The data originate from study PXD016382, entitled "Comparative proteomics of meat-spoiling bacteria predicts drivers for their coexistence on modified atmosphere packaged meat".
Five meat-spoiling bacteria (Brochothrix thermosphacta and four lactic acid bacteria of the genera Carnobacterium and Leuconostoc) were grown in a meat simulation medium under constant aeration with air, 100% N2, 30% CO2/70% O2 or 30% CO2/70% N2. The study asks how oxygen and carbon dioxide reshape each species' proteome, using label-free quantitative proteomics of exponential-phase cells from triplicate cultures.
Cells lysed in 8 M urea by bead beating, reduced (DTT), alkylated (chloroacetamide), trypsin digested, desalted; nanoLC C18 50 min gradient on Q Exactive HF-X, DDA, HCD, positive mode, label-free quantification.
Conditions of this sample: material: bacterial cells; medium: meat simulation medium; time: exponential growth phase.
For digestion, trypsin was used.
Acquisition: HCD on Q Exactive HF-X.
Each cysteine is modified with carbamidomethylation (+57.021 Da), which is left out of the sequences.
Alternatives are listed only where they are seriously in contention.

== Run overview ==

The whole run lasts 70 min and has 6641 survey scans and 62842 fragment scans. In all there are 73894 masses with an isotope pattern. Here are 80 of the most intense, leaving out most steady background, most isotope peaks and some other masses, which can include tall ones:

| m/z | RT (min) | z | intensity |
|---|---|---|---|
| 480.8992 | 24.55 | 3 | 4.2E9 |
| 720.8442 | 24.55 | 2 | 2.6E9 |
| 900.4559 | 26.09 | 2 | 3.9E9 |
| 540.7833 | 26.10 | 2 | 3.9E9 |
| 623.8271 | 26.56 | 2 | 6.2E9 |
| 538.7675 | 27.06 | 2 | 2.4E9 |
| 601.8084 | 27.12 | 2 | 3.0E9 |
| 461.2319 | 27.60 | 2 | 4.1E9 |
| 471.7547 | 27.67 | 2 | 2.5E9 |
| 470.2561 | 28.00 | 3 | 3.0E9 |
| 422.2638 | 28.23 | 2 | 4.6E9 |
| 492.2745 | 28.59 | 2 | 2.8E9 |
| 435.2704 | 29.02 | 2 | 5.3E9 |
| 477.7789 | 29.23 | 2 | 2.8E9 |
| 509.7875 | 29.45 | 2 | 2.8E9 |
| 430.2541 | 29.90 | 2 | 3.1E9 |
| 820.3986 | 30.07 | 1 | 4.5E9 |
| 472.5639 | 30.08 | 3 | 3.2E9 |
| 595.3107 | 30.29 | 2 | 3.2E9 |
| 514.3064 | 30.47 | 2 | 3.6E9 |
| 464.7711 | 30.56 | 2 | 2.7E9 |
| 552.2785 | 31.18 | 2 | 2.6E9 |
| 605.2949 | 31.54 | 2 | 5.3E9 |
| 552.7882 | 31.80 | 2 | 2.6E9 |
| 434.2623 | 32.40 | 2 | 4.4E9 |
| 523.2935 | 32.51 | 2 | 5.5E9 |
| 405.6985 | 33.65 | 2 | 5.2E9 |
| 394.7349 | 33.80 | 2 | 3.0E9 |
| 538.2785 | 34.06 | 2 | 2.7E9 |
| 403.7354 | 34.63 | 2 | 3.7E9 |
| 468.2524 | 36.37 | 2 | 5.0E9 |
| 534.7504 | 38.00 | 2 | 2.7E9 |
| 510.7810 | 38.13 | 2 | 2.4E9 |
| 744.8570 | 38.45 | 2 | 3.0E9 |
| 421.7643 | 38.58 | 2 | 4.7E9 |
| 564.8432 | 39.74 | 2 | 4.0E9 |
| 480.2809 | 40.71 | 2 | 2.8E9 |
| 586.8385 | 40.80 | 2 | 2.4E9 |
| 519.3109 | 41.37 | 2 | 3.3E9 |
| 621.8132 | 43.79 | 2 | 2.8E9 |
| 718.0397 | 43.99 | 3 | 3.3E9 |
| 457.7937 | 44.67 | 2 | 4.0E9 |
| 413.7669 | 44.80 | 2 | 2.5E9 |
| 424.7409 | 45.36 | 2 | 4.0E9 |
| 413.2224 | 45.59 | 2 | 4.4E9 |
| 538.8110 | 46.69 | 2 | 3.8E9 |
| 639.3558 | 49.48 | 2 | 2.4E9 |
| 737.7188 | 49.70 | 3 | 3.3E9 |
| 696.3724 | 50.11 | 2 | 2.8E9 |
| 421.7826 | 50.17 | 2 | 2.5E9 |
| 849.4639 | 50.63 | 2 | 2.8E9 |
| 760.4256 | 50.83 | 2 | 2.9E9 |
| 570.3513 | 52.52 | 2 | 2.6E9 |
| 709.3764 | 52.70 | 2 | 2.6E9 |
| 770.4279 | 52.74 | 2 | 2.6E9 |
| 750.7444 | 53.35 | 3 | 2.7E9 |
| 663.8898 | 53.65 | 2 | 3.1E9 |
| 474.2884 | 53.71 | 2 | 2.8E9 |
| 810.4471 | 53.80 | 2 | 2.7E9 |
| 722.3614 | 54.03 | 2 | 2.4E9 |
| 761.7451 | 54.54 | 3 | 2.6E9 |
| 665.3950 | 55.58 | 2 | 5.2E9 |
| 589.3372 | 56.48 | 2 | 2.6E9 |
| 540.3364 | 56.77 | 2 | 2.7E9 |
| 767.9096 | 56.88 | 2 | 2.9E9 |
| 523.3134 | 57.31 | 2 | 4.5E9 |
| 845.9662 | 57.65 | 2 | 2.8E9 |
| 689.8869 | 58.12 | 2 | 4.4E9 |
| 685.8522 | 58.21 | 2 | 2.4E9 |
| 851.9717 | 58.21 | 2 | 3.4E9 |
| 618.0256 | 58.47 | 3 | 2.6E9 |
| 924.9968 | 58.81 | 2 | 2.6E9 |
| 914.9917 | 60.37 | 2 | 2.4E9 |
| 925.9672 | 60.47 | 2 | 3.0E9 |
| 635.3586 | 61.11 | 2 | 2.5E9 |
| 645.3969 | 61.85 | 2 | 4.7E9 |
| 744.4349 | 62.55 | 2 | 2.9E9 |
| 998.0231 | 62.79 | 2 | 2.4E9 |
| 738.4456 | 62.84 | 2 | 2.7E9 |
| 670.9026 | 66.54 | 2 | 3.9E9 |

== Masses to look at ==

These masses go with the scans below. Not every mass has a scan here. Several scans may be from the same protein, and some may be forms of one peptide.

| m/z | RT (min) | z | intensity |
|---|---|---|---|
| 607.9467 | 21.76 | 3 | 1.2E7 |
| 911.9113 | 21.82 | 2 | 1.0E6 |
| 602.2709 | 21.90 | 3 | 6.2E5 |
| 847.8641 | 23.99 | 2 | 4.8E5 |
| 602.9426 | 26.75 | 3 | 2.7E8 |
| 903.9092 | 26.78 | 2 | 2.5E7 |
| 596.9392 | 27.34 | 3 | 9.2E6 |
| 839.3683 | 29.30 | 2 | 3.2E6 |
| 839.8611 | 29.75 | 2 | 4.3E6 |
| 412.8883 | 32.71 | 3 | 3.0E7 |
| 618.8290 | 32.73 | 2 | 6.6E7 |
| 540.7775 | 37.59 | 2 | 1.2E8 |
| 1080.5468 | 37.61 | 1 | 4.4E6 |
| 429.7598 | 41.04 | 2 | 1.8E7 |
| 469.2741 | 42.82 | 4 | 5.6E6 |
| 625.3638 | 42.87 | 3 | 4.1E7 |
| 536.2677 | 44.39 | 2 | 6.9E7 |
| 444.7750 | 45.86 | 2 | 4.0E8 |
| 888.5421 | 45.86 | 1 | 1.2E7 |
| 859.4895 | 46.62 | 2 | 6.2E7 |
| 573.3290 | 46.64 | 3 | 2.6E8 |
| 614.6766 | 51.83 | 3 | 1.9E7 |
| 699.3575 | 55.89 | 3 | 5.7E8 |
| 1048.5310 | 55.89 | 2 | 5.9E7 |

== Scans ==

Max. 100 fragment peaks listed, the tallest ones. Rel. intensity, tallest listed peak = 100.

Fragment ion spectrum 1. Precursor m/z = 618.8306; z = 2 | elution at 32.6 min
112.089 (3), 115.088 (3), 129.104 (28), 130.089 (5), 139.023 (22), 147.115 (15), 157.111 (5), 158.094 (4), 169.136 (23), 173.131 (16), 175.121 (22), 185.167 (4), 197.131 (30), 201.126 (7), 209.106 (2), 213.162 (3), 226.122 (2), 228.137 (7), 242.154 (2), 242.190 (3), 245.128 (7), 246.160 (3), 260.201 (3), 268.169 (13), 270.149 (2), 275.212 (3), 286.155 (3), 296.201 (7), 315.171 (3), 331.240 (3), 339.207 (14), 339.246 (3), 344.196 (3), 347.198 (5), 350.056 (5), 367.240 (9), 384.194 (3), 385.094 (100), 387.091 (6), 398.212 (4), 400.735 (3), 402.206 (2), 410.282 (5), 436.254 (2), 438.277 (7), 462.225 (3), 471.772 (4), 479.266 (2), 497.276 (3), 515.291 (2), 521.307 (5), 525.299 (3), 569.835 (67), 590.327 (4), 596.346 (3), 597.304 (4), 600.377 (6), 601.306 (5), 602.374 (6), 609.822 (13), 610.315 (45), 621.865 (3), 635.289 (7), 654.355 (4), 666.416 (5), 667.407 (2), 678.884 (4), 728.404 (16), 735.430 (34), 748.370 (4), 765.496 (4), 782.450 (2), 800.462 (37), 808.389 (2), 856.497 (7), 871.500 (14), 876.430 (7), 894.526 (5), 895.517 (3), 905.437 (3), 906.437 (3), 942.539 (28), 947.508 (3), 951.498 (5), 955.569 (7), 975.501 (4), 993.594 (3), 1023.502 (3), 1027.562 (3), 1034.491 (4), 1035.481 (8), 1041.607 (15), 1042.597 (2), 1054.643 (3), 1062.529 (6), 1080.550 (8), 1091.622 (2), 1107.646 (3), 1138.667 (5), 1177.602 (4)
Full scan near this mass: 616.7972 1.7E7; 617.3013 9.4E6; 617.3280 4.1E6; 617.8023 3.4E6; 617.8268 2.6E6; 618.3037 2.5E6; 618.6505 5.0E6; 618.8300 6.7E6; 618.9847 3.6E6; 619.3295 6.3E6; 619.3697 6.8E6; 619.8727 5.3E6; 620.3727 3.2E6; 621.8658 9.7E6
Rank 1: REGYELQVSR (confidence 0.90)
Marked peaks:
112.089	Imm-R-NH3
157.111	y1-H2O
158.094	y1-NH3
175.121	y1
245.128	y2-NH3
286.155	b2
344.196	y3-NH3
602.374	y5
609.822	precursor-H2O^2
610.315	precursor-NH3^2
635.289	b5
748.370	b6
876.430	b7
947.508	a8
951.498	y8
975.501	b8
1062.529	b9
1080.550	y9

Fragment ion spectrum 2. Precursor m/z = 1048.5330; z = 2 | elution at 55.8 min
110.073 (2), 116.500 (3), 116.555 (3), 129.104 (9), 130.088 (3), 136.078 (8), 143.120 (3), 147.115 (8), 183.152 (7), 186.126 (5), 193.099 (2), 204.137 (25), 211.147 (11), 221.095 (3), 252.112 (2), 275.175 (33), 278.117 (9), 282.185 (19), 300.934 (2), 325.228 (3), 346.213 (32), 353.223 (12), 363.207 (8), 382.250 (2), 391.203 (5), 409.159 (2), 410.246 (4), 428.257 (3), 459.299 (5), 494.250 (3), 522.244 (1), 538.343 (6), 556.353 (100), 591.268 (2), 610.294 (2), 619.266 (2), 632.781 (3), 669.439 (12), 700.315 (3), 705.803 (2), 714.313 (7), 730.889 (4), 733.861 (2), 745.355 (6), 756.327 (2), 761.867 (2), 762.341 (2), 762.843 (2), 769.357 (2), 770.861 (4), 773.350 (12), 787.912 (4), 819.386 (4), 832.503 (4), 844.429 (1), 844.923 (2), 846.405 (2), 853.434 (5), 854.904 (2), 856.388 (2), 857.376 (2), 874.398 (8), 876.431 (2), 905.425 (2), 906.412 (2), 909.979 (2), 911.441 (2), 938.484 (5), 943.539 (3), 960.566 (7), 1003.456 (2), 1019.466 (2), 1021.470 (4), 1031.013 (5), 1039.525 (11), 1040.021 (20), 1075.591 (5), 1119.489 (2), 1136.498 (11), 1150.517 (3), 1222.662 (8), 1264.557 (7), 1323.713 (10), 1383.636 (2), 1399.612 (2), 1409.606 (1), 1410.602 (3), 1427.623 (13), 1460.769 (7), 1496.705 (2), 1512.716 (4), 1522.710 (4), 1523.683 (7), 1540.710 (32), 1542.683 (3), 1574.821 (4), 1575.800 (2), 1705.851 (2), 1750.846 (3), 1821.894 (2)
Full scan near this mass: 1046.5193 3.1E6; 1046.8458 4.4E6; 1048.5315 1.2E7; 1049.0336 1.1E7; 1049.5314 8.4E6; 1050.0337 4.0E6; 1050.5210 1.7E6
Rank 1: GYGIMNHTFDQYLPLAAGK (confidence 0.99)
Marked peaks:
110.073	Imm-H
129.104	y1-H2O
130.088	y1-NH3
136.078	Imm-Y
147.115	y1
183.152	internal LP-CO
186.126	y2-H2O
193.099	a2
204.137	y2
211.147	internal LP
221.095	b2
252.112	internal NH
275.175	y3
278.117	b3
282.185	internal PLA
346.213	y4
353.223	internal PLAA
363.207	a4
391.203	b4
410.246	internal PLAAG
459.299	y5
494.250	a5
522.244	b5
556.353	y6
619.266	b6-NH3
632.781	b11^2
669.439	y7
705.803	b12-NH3^2
714.313	b12^2
730.889	y13^2
745.355	a7
756.327	b7-NH3
762.341	b13-NH3^2
762.843	b13-NH3^2+i
770.861	b13^2
773.350	b7
787.912	y14^2
819.386	b14^2
832.503	y8
844.429	y15-H2O^2
844.923	y15-NH3^2
846.405	a8
853.434	y15^2
856.388	b8-H2O
857.376	b8-NH3
874.398	b8
909.979	y16^2
911.441	b16^2
938.484	y17^2
943.539	y9-NH3
960.566	y9
1003.456	b9-H2O
1021.470	b9
1039.525	precursor-H2O^2
1040.021	precursor-NH3^2
1075.591	y10
1136.498	b10
1222.662	y11
1264.557	b11
1323.713	y12
1409.606	b12-H2O
1410.602	b12-NH3
1427.623	b12
1460.769	y13
1512.716	a13
1522.710	b13-H2O
1523.683	b13-NH3
1540.710	b13
1574.821	y14
1705.851	y15
1750.846	b15
1821.894	b16

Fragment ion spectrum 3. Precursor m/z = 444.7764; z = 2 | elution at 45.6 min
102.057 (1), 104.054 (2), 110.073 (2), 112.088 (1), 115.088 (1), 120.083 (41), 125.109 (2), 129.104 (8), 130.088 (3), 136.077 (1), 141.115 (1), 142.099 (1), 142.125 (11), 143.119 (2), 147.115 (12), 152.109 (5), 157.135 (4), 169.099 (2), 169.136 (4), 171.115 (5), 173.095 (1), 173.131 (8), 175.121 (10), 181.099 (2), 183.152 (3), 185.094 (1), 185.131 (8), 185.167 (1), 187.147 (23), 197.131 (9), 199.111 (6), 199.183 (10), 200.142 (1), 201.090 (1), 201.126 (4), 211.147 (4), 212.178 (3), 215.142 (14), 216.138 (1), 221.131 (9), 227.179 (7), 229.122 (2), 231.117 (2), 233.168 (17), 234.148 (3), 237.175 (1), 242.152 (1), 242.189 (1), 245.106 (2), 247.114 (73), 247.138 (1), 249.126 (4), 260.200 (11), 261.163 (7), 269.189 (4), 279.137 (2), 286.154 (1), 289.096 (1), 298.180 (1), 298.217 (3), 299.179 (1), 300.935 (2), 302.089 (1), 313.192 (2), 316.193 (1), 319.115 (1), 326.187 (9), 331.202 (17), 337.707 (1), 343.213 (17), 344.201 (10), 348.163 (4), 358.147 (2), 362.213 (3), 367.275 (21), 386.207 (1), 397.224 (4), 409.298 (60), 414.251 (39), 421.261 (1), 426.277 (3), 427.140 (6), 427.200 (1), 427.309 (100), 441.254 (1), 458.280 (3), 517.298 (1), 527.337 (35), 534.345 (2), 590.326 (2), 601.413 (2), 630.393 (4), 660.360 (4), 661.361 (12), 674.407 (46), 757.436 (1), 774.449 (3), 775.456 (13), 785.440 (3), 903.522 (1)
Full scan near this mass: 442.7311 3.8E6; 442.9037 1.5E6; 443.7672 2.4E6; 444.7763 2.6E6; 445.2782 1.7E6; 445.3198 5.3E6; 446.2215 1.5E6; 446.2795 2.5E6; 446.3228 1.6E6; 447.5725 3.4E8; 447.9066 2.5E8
Rank 1: LTFLAPAR (confidence 0.99)
Marked peaks:
112.088	Imm-R-NH3
120.083	Imm-F
175.121	y1
187.147	a2
197.131	b2-H2O
215.142	b2
326.187	y3-NH3
337.707	y6^2
343.213	y3
344.201	b3-H2O
362.213	b3
397.224	y4-NH3
414.251	y4
527.337	y5
674.407	y6
775.456	y7

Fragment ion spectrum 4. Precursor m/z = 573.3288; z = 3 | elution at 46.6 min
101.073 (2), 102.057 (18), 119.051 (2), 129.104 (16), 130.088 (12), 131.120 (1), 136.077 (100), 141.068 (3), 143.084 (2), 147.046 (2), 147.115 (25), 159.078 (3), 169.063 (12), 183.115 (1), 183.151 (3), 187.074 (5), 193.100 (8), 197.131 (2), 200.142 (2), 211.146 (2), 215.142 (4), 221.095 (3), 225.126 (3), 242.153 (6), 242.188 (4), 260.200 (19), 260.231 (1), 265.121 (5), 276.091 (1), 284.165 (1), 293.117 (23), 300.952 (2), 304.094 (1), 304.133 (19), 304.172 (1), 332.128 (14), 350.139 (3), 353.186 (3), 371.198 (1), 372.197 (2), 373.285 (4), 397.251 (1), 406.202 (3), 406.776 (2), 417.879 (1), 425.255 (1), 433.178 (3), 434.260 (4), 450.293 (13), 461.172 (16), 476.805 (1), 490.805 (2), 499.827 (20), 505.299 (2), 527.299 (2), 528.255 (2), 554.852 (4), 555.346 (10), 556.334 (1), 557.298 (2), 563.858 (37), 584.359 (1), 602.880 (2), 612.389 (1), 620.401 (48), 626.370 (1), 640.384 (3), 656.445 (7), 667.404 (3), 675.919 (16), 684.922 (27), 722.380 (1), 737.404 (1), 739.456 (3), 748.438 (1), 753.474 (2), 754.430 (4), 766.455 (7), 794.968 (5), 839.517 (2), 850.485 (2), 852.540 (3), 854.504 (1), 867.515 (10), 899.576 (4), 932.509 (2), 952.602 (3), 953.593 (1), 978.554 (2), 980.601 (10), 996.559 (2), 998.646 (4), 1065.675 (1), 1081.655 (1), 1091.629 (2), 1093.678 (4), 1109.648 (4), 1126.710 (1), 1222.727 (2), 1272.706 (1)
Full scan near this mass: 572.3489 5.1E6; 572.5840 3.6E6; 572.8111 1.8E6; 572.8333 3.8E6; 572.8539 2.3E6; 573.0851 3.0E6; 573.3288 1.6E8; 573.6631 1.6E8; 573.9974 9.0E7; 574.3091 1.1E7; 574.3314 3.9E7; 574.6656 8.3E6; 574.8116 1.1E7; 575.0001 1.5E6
Rank 1: EGYELQVSRPSVILK (confidence 0.99)
Marked peaks:
101.073	Imm-Q
102.057	a1
129.104	y1-H2O
130.088	y1-NH3
136.077	Imm-Y
147.115	y1
159.078	a2
169.063	b2-H2O
187.074	b2
193.100	internal GY-CO
221.095	internal GY
242.153	internal LQ
242.188	y2-H2O
260.200	y2
265.121	internal YE-CO
284.165	internal PSV
293.117	internal YE
332.128	b3-H2O
350.139	b3
353.186	internal ELQ-H2O
371.198	internal ELQ
373.285	y3
397.251	internal PSVI
406.202	internal YEL
406.776	y7^2
450.293	y8^2
461.172	b4-H2O
499.827	y9^2
554.852	y10-H2O^2
555.346	y10-NH3^2
563.858	y10^2
620.401	y11^2
656.445	y6
675.919	y12-H2O^2
684.922	y12^2
766.455	y13^2
794.968	y14^2
899.576	y8
998.646	y9
1126.710	y10

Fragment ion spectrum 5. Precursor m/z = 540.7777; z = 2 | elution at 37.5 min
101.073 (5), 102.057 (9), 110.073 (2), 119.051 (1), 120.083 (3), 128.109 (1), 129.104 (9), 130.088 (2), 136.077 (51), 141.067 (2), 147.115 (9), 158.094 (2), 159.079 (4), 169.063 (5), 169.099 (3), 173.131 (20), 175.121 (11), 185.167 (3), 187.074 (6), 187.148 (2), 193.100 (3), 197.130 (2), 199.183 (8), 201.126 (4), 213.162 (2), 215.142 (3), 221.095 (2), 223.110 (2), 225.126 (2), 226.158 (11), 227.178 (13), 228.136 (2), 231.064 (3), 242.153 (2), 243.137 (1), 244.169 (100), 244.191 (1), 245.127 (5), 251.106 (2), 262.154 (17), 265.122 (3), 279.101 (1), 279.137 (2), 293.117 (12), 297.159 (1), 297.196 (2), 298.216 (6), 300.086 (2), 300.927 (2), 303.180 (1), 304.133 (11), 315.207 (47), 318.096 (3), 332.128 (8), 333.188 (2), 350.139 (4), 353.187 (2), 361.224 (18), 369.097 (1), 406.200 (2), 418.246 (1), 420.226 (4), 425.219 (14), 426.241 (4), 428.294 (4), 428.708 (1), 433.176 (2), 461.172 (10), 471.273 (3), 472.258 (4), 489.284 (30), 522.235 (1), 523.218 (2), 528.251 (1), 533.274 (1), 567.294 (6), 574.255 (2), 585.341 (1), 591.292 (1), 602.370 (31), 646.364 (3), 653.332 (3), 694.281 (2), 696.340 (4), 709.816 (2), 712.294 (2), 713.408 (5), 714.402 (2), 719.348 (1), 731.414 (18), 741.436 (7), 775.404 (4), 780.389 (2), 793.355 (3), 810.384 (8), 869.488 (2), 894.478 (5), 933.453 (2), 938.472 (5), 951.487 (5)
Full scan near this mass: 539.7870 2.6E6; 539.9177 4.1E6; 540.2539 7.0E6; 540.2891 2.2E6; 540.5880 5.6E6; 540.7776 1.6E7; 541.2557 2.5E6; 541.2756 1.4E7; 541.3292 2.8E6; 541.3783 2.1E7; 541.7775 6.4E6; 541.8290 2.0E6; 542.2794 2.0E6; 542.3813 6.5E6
Compared with scan 4, the neutral mass is about 637.42 Da lighter. The peaks in common include that scan's b2 and b3. Moved by the same mass: scan 4's y8 to 262.154 (y2 here), y9 to 361.224 (y3 here), y10 to 489.284 (y4 here).
Rank 1: EGYELQVSR (confidence 0.99)
Marked peaks:
101.073	Imm-Q
102.057	a1
136.077	Imm-Y
158.094	y1-NH3
159.079	a2
169.063	b2-H2O
175.121	y1
187.074	b2
245.127	y2-NH3
262.154	y2
332.128	b3-H2O
350.139	b3
361.224	y3
406.200	internal YEL
461.172	b4-H2O
471.273	y4-H2O
472.258	y4-NH3
489.284	y4
574.255	b5-H2O
585.341	y5-NH3
602.370	y5
713.408	y6-H2O
731.414	y6
894.478	y7

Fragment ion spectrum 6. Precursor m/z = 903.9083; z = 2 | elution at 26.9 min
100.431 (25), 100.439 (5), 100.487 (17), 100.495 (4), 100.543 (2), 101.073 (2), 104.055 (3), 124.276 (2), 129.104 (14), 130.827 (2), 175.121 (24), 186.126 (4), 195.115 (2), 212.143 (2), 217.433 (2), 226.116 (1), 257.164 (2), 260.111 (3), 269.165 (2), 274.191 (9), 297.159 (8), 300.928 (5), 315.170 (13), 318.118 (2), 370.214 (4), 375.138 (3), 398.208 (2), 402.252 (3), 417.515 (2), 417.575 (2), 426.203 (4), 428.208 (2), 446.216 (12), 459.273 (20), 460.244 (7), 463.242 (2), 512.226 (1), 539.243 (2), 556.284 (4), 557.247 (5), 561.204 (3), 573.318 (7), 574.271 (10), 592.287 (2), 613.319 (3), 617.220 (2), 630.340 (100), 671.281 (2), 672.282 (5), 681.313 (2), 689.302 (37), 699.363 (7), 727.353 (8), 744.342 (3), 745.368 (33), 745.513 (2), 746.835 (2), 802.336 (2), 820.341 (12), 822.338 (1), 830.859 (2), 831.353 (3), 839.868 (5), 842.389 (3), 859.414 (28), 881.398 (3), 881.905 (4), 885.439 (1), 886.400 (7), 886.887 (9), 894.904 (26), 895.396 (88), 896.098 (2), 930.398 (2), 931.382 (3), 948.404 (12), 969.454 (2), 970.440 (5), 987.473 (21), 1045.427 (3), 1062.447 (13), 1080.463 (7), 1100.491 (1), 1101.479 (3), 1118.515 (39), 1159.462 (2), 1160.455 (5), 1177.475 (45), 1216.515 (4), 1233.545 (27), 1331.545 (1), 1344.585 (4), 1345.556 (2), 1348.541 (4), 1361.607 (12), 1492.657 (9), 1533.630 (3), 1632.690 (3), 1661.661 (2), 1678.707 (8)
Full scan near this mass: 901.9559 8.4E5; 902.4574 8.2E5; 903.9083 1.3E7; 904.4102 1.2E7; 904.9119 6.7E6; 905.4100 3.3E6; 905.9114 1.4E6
Rank 1: KGEMQDMQNN[Deamidated]GNGQVR (confidence 0.99)
Marked peaks:
101.073	Imm-Q
104.055	Imm-M
175.121	y1
186.126	b2
257.164	y2-NH3
260.111	internal MQ
274.191	y2
297.159	b3-H2O
315.170	b3
318.118	internal GEM
375.138	internal MQD
402.252	y3
446.216	b4
459.273	y4
557.247	b5-NH3
573.318	y5
574.271	b5
613.319	y6-NH3
630.340	y6
689.302	b6
745.368	y7
802.336	b7-H2O
820.341	b7
830.859	y15-H2O^2
831.353	y15-NH3^2
842.389	y8-NH3
859.414	y8
894.904	precursor-H2O^2
895.396	precursor-NH3^2
930.398	b8-H2O
931.382	b8-NH3
948.404	b8
970.440	y9-NH3
987.473	y9
1045.427	b9-NH3
1062.447	b9
1101.479	y10-NH3
1118.515	y10
1159.462	b10-H2O
1160.455	b10-NH3
1177.475	b10
1216.515	y11-NH3
1233.545	y11
1344.585	y12-NH3
1348.541	b12
1361.607	y12
1492.657	y13
1533.630	b14
1632.690	b15
1678.707	y15

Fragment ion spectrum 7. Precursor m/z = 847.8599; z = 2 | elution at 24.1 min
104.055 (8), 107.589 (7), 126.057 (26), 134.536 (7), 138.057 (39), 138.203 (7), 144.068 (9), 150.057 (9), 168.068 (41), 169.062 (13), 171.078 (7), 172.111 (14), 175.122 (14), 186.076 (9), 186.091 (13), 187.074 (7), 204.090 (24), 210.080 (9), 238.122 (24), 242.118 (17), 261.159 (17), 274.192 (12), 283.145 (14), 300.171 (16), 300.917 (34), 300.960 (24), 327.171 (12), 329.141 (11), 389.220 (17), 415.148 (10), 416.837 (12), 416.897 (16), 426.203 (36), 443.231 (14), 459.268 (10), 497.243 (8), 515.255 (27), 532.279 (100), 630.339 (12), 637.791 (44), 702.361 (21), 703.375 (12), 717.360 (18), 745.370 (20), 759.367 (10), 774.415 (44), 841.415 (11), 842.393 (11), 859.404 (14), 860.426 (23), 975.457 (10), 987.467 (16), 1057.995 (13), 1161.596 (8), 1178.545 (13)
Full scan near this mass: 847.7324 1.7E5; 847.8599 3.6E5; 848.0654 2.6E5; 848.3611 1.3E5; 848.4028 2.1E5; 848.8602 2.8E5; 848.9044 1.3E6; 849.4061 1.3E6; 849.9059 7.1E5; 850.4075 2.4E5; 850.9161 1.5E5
Against scan 6, this peptide measures about 112.10 Da lighter. Recurring here: that scan's y1, y2, y4, y6, y7, y8 and y9.
Rank 1: GEMQDM[Oxidation]QNN[Deamidated]GNGQVR (confidence 0.75); else GEM[Oxidation]QDMQNN[Deamidated]GNGQVR (confidence 0.10)
Same sequence; the site is what is uncertain.
Marked peaks (best match):
104.055	Imm-M
169.062	b2-H2O
175.122	y1
187.074	b2
274.192	y2
459.268	y4
630.339	y6
745.370	y7
842.393	y8-NH3
859.404	y8
987.467	y9

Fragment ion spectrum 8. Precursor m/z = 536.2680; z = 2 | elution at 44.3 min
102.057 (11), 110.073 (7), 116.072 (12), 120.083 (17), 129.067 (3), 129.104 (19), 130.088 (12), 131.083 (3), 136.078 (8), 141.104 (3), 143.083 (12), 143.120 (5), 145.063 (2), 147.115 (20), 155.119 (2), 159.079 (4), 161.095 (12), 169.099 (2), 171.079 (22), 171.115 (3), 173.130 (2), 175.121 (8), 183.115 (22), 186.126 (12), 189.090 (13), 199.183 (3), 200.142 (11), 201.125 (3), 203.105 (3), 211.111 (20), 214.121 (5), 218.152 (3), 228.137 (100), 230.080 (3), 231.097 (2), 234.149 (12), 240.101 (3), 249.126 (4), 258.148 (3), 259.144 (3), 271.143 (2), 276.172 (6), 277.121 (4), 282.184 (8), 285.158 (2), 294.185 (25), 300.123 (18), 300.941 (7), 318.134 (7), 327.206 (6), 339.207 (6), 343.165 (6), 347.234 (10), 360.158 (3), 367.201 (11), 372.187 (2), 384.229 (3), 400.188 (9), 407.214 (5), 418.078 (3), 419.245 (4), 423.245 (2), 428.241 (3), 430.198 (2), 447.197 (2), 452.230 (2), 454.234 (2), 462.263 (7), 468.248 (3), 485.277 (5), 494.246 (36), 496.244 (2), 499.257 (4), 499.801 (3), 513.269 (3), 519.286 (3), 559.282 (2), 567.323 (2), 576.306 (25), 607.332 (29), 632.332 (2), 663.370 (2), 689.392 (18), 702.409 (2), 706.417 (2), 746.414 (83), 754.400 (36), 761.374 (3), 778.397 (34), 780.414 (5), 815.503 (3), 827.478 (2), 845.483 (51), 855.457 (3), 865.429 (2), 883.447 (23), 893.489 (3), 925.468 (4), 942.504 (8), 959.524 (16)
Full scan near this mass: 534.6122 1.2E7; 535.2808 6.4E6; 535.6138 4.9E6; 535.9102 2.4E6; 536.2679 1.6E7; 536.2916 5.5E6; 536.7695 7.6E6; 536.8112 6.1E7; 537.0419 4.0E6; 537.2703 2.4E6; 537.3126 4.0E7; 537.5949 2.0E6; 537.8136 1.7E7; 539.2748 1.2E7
Rank 1: STEFLSMTR (confidence 0.99)
Marked peaks:
102.057	Imm-E
120.083	Imm-F
161.095	a2
171.079	b2-H2O
175.121	y1
189.090	b2
259.144	y2-NH3
276.172	y2
300.123	b3-H2O
318.134	b3
407.214	y3
447.197	b4-H2O
494.246	y4
607.332	y5
754.400	y6
865.429	y7-H2O
883.447	y7

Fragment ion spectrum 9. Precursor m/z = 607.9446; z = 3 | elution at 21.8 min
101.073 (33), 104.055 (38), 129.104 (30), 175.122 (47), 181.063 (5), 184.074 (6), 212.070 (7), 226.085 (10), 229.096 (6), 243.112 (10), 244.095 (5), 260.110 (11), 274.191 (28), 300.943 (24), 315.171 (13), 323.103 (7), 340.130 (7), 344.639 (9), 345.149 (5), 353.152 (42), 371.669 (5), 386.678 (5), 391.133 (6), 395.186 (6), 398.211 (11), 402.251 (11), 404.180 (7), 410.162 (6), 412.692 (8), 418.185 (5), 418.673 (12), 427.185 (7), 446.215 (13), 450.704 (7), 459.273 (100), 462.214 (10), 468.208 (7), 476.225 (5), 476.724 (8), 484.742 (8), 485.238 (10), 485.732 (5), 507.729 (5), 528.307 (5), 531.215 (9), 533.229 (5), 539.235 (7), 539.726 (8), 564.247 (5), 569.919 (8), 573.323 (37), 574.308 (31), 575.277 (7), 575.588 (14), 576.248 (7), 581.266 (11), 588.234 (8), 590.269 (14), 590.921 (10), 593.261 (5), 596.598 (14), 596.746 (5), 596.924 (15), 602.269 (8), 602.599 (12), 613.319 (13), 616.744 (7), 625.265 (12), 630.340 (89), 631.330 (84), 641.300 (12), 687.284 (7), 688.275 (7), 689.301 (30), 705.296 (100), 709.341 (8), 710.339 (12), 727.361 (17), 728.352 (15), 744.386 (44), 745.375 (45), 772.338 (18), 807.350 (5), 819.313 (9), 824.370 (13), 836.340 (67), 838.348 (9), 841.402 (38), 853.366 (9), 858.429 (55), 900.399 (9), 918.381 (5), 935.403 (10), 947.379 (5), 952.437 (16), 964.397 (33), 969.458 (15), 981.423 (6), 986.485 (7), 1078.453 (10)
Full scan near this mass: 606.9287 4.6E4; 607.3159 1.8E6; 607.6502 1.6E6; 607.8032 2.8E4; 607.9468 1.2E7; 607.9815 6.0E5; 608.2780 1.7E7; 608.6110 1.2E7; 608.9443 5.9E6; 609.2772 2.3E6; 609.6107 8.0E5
Compared with scan 6, the neutral mass is about 15.01 Da heavier. Recurring here: scan 6's b3, y1, y2, y3, y4, y5 and y6.
Rank 1: KGEM[Oxidation]QDMQNNGNGQVR (confidence 0.99)
Marked peaks:
101.073	Imm-Q
104.055	Imm-M
175.122	y1
229.096	internal NN
243.112	internal QN
244.095	internal QD
260.110	internal MQ
274.191	y2
315.171	b3
344.639	b6-NH3^2
353.152	b6^2
391.133	internal M[Oxidation]QD
398.211	b4-CH4SO
402.251	y3
410.162	b7-NH3^2
418.673	b7^2
459.273	y4
485.238	y9-NH3^2
531.215	b9-NH3^2
539.726	b9^2
573.323	y5
588.234	b10-NH3^2
590.269	b5
596.746	b10^2
602.269	precursor-NH3^3
602.599	precursor-NH3^3+i
613.319	y6-NH3
616.744	b11-NH3^2
625.265	b11^2
630.340	y6
641.300	b6-CH4SO
687.284	b6-H2O
688.275	b6-NH3
705.296	b6
727.361	y7-NH3
744.386	y7
772.338	b7-CH4SO
819.313	b7-NH3
836.340	b7
841.402	y8-NH3
858.429	y8
900.399	b8-CH4SO
947.379	b8-NH3
964.397	b8
969.458	y9-NH3
986.485	y9
1078.453	b9

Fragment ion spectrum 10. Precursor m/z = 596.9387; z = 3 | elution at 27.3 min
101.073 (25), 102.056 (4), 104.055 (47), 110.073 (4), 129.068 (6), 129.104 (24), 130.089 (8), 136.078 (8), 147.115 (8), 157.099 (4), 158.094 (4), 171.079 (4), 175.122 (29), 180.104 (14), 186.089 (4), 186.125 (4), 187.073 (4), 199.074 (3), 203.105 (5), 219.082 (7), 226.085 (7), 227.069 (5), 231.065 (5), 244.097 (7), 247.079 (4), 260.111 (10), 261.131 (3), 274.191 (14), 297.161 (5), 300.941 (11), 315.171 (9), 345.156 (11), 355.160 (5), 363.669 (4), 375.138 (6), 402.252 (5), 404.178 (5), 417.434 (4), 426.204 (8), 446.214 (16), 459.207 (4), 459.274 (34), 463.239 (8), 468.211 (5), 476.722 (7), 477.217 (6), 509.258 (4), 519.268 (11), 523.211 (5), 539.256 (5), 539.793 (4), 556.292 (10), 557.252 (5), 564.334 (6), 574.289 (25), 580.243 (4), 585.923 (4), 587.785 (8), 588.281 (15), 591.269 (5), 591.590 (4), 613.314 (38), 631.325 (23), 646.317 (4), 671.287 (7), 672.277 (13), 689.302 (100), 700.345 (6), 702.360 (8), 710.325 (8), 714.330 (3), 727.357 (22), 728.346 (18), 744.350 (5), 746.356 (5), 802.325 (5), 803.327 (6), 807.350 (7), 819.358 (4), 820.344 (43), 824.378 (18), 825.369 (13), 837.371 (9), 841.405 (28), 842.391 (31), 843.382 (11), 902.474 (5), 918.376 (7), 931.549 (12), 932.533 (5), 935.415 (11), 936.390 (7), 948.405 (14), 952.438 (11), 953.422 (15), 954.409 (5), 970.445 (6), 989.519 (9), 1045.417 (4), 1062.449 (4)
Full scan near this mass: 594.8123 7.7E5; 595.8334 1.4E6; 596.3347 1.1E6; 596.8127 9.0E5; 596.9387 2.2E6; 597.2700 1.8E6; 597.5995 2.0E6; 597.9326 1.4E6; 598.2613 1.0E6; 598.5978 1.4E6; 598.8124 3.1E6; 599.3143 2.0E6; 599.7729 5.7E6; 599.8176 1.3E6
Compared with scan 6, the neutral mass is about 18.01 Da lighter. Recurring here: scan 6's b6, b7, b8, b9, y1, y2, y3 and y4. Shifted by that mass: that scan's y7 to 727.357, y8 to 841.405.
Rank 1: KGEMQDMQNNGN[Ammonia-loss]GQVR (confidence 0.75)
Marked peaks:
101.073	Imm-Q
102.056	Imm-E
104.055	Imm-M
158.094	y1-NH3
175.122	y1
186.089	internal GQ
186.125	b2
187.073	internal GE
219.082	internal DM-CO
244.097	internal QD
247.079	internal DM
260.111	internal MQ
274.191	y2
297.161	b3-H2O
315.171	b3
345.156	b6^2
375.138	internal MQD
402.252	y3
446.214	b4
459.274	y4
476.722	y9-NH3^2
523.211	b9-NH3^2
556.292	y5
557.252	b5-NH3
580.243	b10-NH3^2
591.269	precursor-NH3^3
613.314	y6
671.287	b6-H2O
672.277	b6-NH3
689.302	b6
710.325	y7-NH3
727.357	y7
820.344	b7
824.378	y8-NH3
841.405	y8
948.405	b8
952.438	y9-NH3
1045.417	b9-NH3
1062.449	b9

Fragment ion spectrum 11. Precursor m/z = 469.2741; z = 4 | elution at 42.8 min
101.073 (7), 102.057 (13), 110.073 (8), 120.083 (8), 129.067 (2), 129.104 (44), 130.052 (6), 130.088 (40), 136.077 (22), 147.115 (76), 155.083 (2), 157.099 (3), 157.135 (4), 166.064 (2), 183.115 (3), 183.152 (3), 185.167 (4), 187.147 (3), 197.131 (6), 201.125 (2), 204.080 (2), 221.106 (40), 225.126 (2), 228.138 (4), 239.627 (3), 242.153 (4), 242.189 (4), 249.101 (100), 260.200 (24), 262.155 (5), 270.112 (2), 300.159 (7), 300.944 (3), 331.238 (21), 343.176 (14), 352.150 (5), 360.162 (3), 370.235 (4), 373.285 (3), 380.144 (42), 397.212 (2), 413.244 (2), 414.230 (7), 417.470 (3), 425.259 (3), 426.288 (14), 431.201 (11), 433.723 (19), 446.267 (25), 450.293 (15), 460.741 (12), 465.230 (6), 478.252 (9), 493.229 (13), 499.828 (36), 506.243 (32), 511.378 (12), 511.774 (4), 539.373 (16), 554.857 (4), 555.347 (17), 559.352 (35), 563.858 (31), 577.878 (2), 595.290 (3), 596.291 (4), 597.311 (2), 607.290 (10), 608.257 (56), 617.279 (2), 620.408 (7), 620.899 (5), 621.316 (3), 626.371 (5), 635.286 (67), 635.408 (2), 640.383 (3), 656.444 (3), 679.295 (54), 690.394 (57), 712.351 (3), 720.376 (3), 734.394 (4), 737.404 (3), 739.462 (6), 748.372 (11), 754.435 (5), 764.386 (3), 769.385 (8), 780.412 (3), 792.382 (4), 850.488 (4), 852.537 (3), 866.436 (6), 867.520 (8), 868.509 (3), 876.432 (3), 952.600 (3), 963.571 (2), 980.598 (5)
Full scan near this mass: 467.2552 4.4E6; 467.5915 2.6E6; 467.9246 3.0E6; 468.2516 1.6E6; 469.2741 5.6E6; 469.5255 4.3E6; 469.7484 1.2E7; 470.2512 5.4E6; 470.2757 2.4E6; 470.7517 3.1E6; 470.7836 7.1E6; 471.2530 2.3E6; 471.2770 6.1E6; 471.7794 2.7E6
Relative to scan 4, this peptide measures about 156.10 Da heavier. The peaks in common include scan 4's y1, y2, y3, y6, y8^2, y9^2 and y10^2. Moved by the same mass: scan 4's b2 to 343.176 (b3 here), b3 to 506.243 (b4 here).
Rank 1: REGYELQVSRPSVILK (confidence 0.99)
Marked peaks:
101.073	Imm-Q
102.057	Imm-E
129.104	y1-H2O
130.088	y1-NH3
136.077	Imm-Y
147.115	y1
187.147	y3^2
242.189	y2-H2O
260.200	y2
343.176	b3
373.285	y3
450.293	y8^2
499.828	y9^2
506.243	b4
554.857	y10-H2O^2
555.347	y10-NH3^2
563.858	y10^2
607.290	a5
617.279	b5-H2O
635.286	b5
656.444	y6
720.376	a6
748.372	b6
850.488	y15-H2O^2
876.432	b7

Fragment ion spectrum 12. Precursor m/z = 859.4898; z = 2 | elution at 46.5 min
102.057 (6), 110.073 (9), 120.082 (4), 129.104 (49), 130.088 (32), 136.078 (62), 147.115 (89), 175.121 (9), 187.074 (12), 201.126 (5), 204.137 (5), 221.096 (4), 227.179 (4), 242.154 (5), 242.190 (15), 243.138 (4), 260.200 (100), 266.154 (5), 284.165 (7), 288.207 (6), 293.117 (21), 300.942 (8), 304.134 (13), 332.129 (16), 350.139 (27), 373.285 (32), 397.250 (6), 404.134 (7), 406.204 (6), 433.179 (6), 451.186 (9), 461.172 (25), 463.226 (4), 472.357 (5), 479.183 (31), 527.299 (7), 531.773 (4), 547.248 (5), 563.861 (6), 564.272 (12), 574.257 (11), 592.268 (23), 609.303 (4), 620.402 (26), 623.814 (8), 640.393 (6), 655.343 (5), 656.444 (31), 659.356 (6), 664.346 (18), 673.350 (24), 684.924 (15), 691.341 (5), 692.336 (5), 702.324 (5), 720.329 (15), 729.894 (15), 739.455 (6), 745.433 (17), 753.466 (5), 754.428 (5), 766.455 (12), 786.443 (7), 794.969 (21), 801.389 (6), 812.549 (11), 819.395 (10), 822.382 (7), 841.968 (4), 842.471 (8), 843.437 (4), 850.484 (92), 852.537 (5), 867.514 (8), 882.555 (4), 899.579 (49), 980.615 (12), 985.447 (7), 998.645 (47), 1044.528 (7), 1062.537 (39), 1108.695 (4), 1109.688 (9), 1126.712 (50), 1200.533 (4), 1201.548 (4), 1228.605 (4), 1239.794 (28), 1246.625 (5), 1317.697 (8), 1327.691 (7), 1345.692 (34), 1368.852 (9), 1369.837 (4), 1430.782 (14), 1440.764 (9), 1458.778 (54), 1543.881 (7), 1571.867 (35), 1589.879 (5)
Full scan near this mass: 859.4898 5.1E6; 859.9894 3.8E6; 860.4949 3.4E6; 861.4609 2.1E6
Same neutral mass as scan 4, at another charge and at about the same time. The peaks in common include scan 4's y8, y9, y10, y10^2, y11^2, y12^2, y13^2 and y14^2.
Rank 1: EGYELQVSRPSVILK (confidence 0.99)
Marked peaks:
102.057	a1
129.104	y1-H2O
130.088	y1-NH3
136.078	Imm-Y
147.115	y1
187.074	b2
221.096	internal GY
227.179	internal IL
242.154	internal LQ
242.190	y2-H2O
243.138	internal EL
260.200	y2
266.154	internal PSV-H2O
284.165	internal PSV
293.117	internal YE
332.129	b3-H2O
350.139	b3
373.285	y3
397.250	internal PSVI
406.204	internal YEL
451.186	a4
461.172	b4-H2O
463.226	internal GYEL
472.357	y4
479.183	b4
531.773	b9^2
563.861	y10^2
564.272	a5
574.257	b5-H2O
592.268	b5
620.402	y11^2
623.814	b11^2
656.444	y6
664.346	b12-H2O^2
673.350	b12^2
684.924	y12^2
692.336	a6
702.324	b6-H2O
720.329	b6
729.894	b13^2
766.455	y13^2
786.443	b14^2
794.969	y14^2
801.389	b7-H2O
812.549	y7
819.395	b7
850.484	precursor-H2O^2
882.555	y8-NH3
899.579	y8
998.645	y9
1044.528	b9-H2O
1062.537	b9
1108.695	y10-H2O
1109.688	y10-NH3
1126.712	y10
1228.605	b11-H2O
1239.794	y11
1246.625	b11
1317.697	a12
1327.691	b12-H2O
1345.692	b12
1430.782	a13
1440.764	b13-H2O
1458.778	b13
1571.867	b14

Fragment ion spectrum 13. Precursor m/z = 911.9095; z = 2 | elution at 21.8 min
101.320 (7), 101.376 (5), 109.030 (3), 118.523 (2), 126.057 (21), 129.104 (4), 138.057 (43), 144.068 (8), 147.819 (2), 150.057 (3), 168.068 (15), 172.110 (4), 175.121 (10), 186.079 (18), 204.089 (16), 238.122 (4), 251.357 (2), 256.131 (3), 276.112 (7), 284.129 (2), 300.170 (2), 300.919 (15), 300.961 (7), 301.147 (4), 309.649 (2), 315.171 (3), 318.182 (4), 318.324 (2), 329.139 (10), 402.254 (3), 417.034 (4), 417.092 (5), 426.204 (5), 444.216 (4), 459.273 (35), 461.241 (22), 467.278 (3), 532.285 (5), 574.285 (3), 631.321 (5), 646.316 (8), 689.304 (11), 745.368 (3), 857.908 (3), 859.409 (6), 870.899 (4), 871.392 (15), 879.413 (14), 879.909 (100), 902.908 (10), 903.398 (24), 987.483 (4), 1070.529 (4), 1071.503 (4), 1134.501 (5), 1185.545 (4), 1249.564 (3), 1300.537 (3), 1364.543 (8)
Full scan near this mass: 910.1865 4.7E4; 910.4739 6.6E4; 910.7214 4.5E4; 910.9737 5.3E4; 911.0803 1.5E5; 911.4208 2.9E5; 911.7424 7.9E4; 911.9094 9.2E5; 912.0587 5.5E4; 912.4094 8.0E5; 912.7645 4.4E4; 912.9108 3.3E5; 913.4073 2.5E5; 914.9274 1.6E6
Compared with scan 9, the neutral mass is about 0.99 Da heavier. The peaks in common include scan 9's b3, y1, y3 and y4. Shifted by that mass: scan 9's y6 to 631.321, y7 to 745.368, y8 to 859.409, y9 to 987.483.
Rank 1: KGEMQDM[Oxidation]QNNGN[Deamidated]GQVR (confidence 0.99)
Marked peaks:
175.121	y1
315.171	b3
402.254	y3
459.273	y4
631.321	y6
689.304	b6
745.368	y7
859.409	y8
879.909	precursor-CH4SO^2
902.908	precursor-H2O^2
903.398	precursor-NH3^2
987.483	y9
1134.501	y10
1185.545	y11-CH4SO
1300.537	b12-CH4SO
1364.543	b12

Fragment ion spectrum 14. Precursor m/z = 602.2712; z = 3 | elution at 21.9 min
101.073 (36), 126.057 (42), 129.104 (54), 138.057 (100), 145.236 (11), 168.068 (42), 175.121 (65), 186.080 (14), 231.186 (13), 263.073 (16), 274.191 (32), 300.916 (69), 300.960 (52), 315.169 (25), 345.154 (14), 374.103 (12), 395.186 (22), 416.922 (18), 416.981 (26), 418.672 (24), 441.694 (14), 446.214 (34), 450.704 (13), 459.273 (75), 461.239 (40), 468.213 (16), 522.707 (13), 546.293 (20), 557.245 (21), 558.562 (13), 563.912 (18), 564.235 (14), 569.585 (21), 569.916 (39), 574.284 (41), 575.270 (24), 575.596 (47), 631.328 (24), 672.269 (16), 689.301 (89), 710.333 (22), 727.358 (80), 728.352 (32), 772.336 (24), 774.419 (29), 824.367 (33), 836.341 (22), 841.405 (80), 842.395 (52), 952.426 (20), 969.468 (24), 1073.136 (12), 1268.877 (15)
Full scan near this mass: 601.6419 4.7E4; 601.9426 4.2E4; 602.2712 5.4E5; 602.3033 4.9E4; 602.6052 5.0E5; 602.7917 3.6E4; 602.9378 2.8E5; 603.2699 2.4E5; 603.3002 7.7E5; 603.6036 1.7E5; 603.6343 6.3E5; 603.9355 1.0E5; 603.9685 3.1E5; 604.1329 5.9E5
Rank 1: KGEMQDM[Oxidation]QNN[Ammonia-loss]GNGQVR (confidence 0.35); else KGEMQDM[Oxidation]QNNGN[Ammonia-loss]GQVR (confidence 0.35)
Same sequence; the site is what is uncertain.
Marked peaks (best match):
101.073	Imm-Q
175.121	y1
274.191	y2
315.169	b3
345.154	b6^2
418.672	b7^2
446.214	b4
459.273	y4
557.245	b5-NH3
672.269	b6-NH3
689.301	b6
710.333	y7-NH3
727.358	y7
772.336	b7-CH4SO
824.367	y8-NH3
836.341	b7
841.405	y8
952.426	y9-NH3
969.468	y9

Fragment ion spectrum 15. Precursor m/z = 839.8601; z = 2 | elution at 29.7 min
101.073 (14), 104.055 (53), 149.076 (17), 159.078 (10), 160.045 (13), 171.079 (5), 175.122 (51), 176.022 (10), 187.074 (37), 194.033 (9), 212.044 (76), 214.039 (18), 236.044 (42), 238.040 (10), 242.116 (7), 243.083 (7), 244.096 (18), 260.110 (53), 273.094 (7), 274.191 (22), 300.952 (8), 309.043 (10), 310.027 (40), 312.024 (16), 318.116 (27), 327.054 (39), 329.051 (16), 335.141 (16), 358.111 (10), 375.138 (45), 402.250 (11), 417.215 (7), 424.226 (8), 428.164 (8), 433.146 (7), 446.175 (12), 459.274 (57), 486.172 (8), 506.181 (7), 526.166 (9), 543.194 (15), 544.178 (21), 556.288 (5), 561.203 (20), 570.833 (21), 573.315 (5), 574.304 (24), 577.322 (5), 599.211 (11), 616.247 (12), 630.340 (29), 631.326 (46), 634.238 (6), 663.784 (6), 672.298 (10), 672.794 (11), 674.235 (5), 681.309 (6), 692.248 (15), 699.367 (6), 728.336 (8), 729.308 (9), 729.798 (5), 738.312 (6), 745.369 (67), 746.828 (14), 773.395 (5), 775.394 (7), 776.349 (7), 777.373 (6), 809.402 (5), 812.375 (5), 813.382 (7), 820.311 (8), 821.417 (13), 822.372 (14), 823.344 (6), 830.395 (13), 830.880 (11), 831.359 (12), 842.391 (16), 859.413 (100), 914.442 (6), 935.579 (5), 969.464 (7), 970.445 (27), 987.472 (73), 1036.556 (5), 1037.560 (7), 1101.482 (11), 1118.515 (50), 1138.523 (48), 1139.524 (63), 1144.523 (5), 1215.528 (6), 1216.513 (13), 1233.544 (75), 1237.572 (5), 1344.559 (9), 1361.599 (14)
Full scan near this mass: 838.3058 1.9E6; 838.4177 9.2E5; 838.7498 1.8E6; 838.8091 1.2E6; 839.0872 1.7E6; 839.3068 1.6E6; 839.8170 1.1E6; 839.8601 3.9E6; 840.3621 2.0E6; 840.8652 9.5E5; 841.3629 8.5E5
Relative to scan 6, the neutral mass is about 128.10 Da lighter. Recurring here: scan 6's y3, y4, y7, y8, y9, y10, y11 and y12. Shifted by that mass: scan 6's b3 to 187.074 (b2 here), b4 to 318.116 (b3 here), b5 to 446.175 (b4 here), b6 to 561.203 (b5 here), b7 to 692.248 (b6 here).
Rank 1: GEMQDMQNNGN[Deamidated]GQVR (confidence 0.90); else GEMQDMQNN[Deamidated]GNGQVR (confidence 0.05)
Same sequence; the site is what is uncertain.
Marked peaks (best match):
101.073	Imm-Q
104.055	Imm-M
159.078	a2
175.122	y1
187.074	b2
244.096	internal QD
260.110	internal MQ
274.191	y2
318.116	b3
375.138	internal MQD
402.250	y3
428.164	b4-H2O
446.175	b4
459.274	y4
506.181	internal MQDM
543.194	b5-H2O
544.178	b5-NH3
561.203	b5
574.304	y5
631.326	y6
672.298	y12-H2O^2
672.794	y12-NH3^2
674.235	b6-H2O
681.309	y12^2
692.248	b6
728.336	y7-NH3
738.312	y13-NH3^2
745.369	y7
746.828	y13^2
820.311	b7
842.391	y8-NH3
859.413	y8
970.445	y9-NH3
987.472	y9
1101.482	y10-NH3
1118.515	y10
1215.528	y11-H2O
1216.513	y11-NH3
1233.544	y11
1361.599	y12

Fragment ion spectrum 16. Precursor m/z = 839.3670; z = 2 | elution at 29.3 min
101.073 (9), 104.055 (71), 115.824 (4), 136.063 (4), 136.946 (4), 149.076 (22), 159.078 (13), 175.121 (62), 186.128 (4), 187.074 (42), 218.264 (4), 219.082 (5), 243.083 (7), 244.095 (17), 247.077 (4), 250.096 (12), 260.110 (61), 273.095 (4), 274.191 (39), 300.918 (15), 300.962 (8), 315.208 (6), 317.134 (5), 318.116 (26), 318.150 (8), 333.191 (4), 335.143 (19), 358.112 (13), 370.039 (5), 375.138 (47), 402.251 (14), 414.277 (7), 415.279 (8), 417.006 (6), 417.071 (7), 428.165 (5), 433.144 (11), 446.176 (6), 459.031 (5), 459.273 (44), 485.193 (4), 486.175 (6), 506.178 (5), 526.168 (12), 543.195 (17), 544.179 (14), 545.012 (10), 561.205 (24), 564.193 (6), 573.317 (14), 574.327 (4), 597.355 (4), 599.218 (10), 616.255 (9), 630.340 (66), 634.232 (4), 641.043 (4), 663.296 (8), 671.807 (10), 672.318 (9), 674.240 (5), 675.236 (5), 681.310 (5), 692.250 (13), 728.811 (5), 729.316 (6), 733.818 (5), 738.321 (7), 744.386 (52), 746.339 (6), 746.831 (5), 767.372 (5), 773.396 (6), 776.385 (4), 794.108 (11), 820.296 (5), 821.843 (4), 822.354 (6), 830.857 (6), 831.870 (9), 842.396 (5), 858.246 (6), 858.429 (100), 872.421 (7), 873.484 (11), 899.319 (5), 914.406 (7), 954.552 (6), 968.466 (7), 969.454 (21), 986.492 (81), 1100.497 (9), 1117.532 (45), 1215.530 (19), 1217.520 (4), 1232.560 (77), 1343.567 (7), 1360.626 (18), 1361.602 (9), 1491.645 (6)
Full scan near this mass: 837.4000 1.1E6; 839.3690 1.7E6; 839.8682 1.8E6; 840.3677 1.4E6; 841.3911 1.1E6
Against scan 15, this peptide measures about 0.99 Da lighter. The peaks in common include scan 15's b3, b4, b5, b6, y1, y2, y3 and y4. Moved by the same mass: scan 15's y5 to 573.317, y6 to 630.340, y7 to 744.386, y8 to 858.429, y9 to 986.492.
Rank 1: GEMQDMQNNGNGQVR (confidence 0.99)
Marked peaks:
101.073	Imm-Q
104.055	Imm-M
159.078	a2
175.121	y1
187.074	b2
219.082	internal DM-CO
244.095	internal QD
247.077	internal DM
260.110	internal MQ
274.191	y2
318.116	b3
375.138	internal MQD
402.251	y3
428.165	b4-H2O
446.176	b4
459.273	y4
506.178	internal MQDM
543.195	b5-H2O
544.179	b5-NH3
561.205	b5
573.317	y5
630.340	y6
671.807	y12-H2O^2
674.240	b6-H2O
692.250	b6
744.386	y7
746.339	y13^2
830.857	precursor-NH3^2
858.429	y8
969.454	y9-NH3
986.492	y9
1100.497	y10-NH3
1117.532	y10
1215.530	y11-NH3
1232.560	y11
1360.626	y12

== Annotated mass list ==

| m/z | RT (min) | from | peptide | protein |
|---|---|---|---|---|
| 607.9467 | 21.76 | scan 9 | KGEM[Oxidation]QDMQNNGNGQVR | typA |
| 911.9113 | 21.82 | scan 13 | KGEMQDM[Oxidation]QNNGN[Deamidated]GQVR | typA |
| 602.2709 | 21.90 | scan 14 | KGEMQDM[Oxidation]QNN[Ammonia-loss]GNGQVR (only a guess) | typA, if the peptide is right |
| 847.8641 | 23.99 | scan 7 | GEMQDM[Oxidation]QNN[Deamidated]GNGQVR (site uncertain) | typA |
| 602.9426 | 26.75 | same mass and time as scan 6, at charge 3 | KGEMQDMQNN[Deamidated]GNGQVR | typA |
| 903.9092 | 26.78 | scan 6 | KGEMQDMQNN[Deamidated]GNGQVR | typA |
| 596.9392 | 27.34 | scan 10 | KGEMQDMQNNGN[Ammonia-loss]GQVR (uncertain) | typA, if the peptide is right |
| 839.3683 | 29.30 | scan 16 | GEMQDMQNNGNGQVR | typA |
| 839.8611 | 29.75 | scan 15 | GEMQDMQNNGN[Deamidated]GQVR (site uncertain) | typA |
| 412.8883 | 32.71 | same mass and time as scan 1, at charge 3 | REGYELQVSR | typA |
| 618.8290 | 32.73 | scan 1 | REGYELQVSR | typA |
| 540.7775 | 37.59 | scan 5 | EGYELQVSR | typA |
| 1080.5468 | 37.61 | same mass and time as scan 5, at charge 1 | EGYELQVSR | typA |
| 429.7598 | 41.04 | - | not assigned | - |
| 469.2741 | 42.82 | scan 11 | REGYELQVSRPSVILK | typA |
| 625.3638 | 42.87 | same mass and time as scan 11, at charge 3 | REGYELQVSRPSVILK | typA |
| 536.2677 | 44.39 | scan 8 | STEFLSMTR | typA |
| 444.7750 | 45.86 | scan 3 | LTFLAPAR | typA |
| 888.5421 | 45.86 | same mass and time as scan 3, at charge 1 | LTFLAPAR | typA |
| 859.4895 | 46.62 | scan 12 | EGYELQVSRPSVILK | typA |
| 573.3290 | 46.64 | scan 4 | EGYELQVSRPSVILK | typA |
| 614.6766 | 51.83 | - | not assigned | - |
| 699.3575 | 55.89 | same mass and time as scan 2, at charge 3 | GYGIMNHTFDQYLPLAAGK | typA |
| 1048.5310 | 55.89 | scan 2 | GYGIMNHTFDQYLPLAAGK | typA |

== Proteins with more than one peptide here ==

- Scans 1, 2, 3, 4, 5, 6, 7, 8, 9, 11, 12, 13, 15 and 16: 9 peptides of Large ribosomal subunit assembly factor BipA (typA, A0AAW9JUU0). These scans cover residues 379-394, 427-450 and 456-483 of its 613 residues. Scans 10 and 14 may belong here too.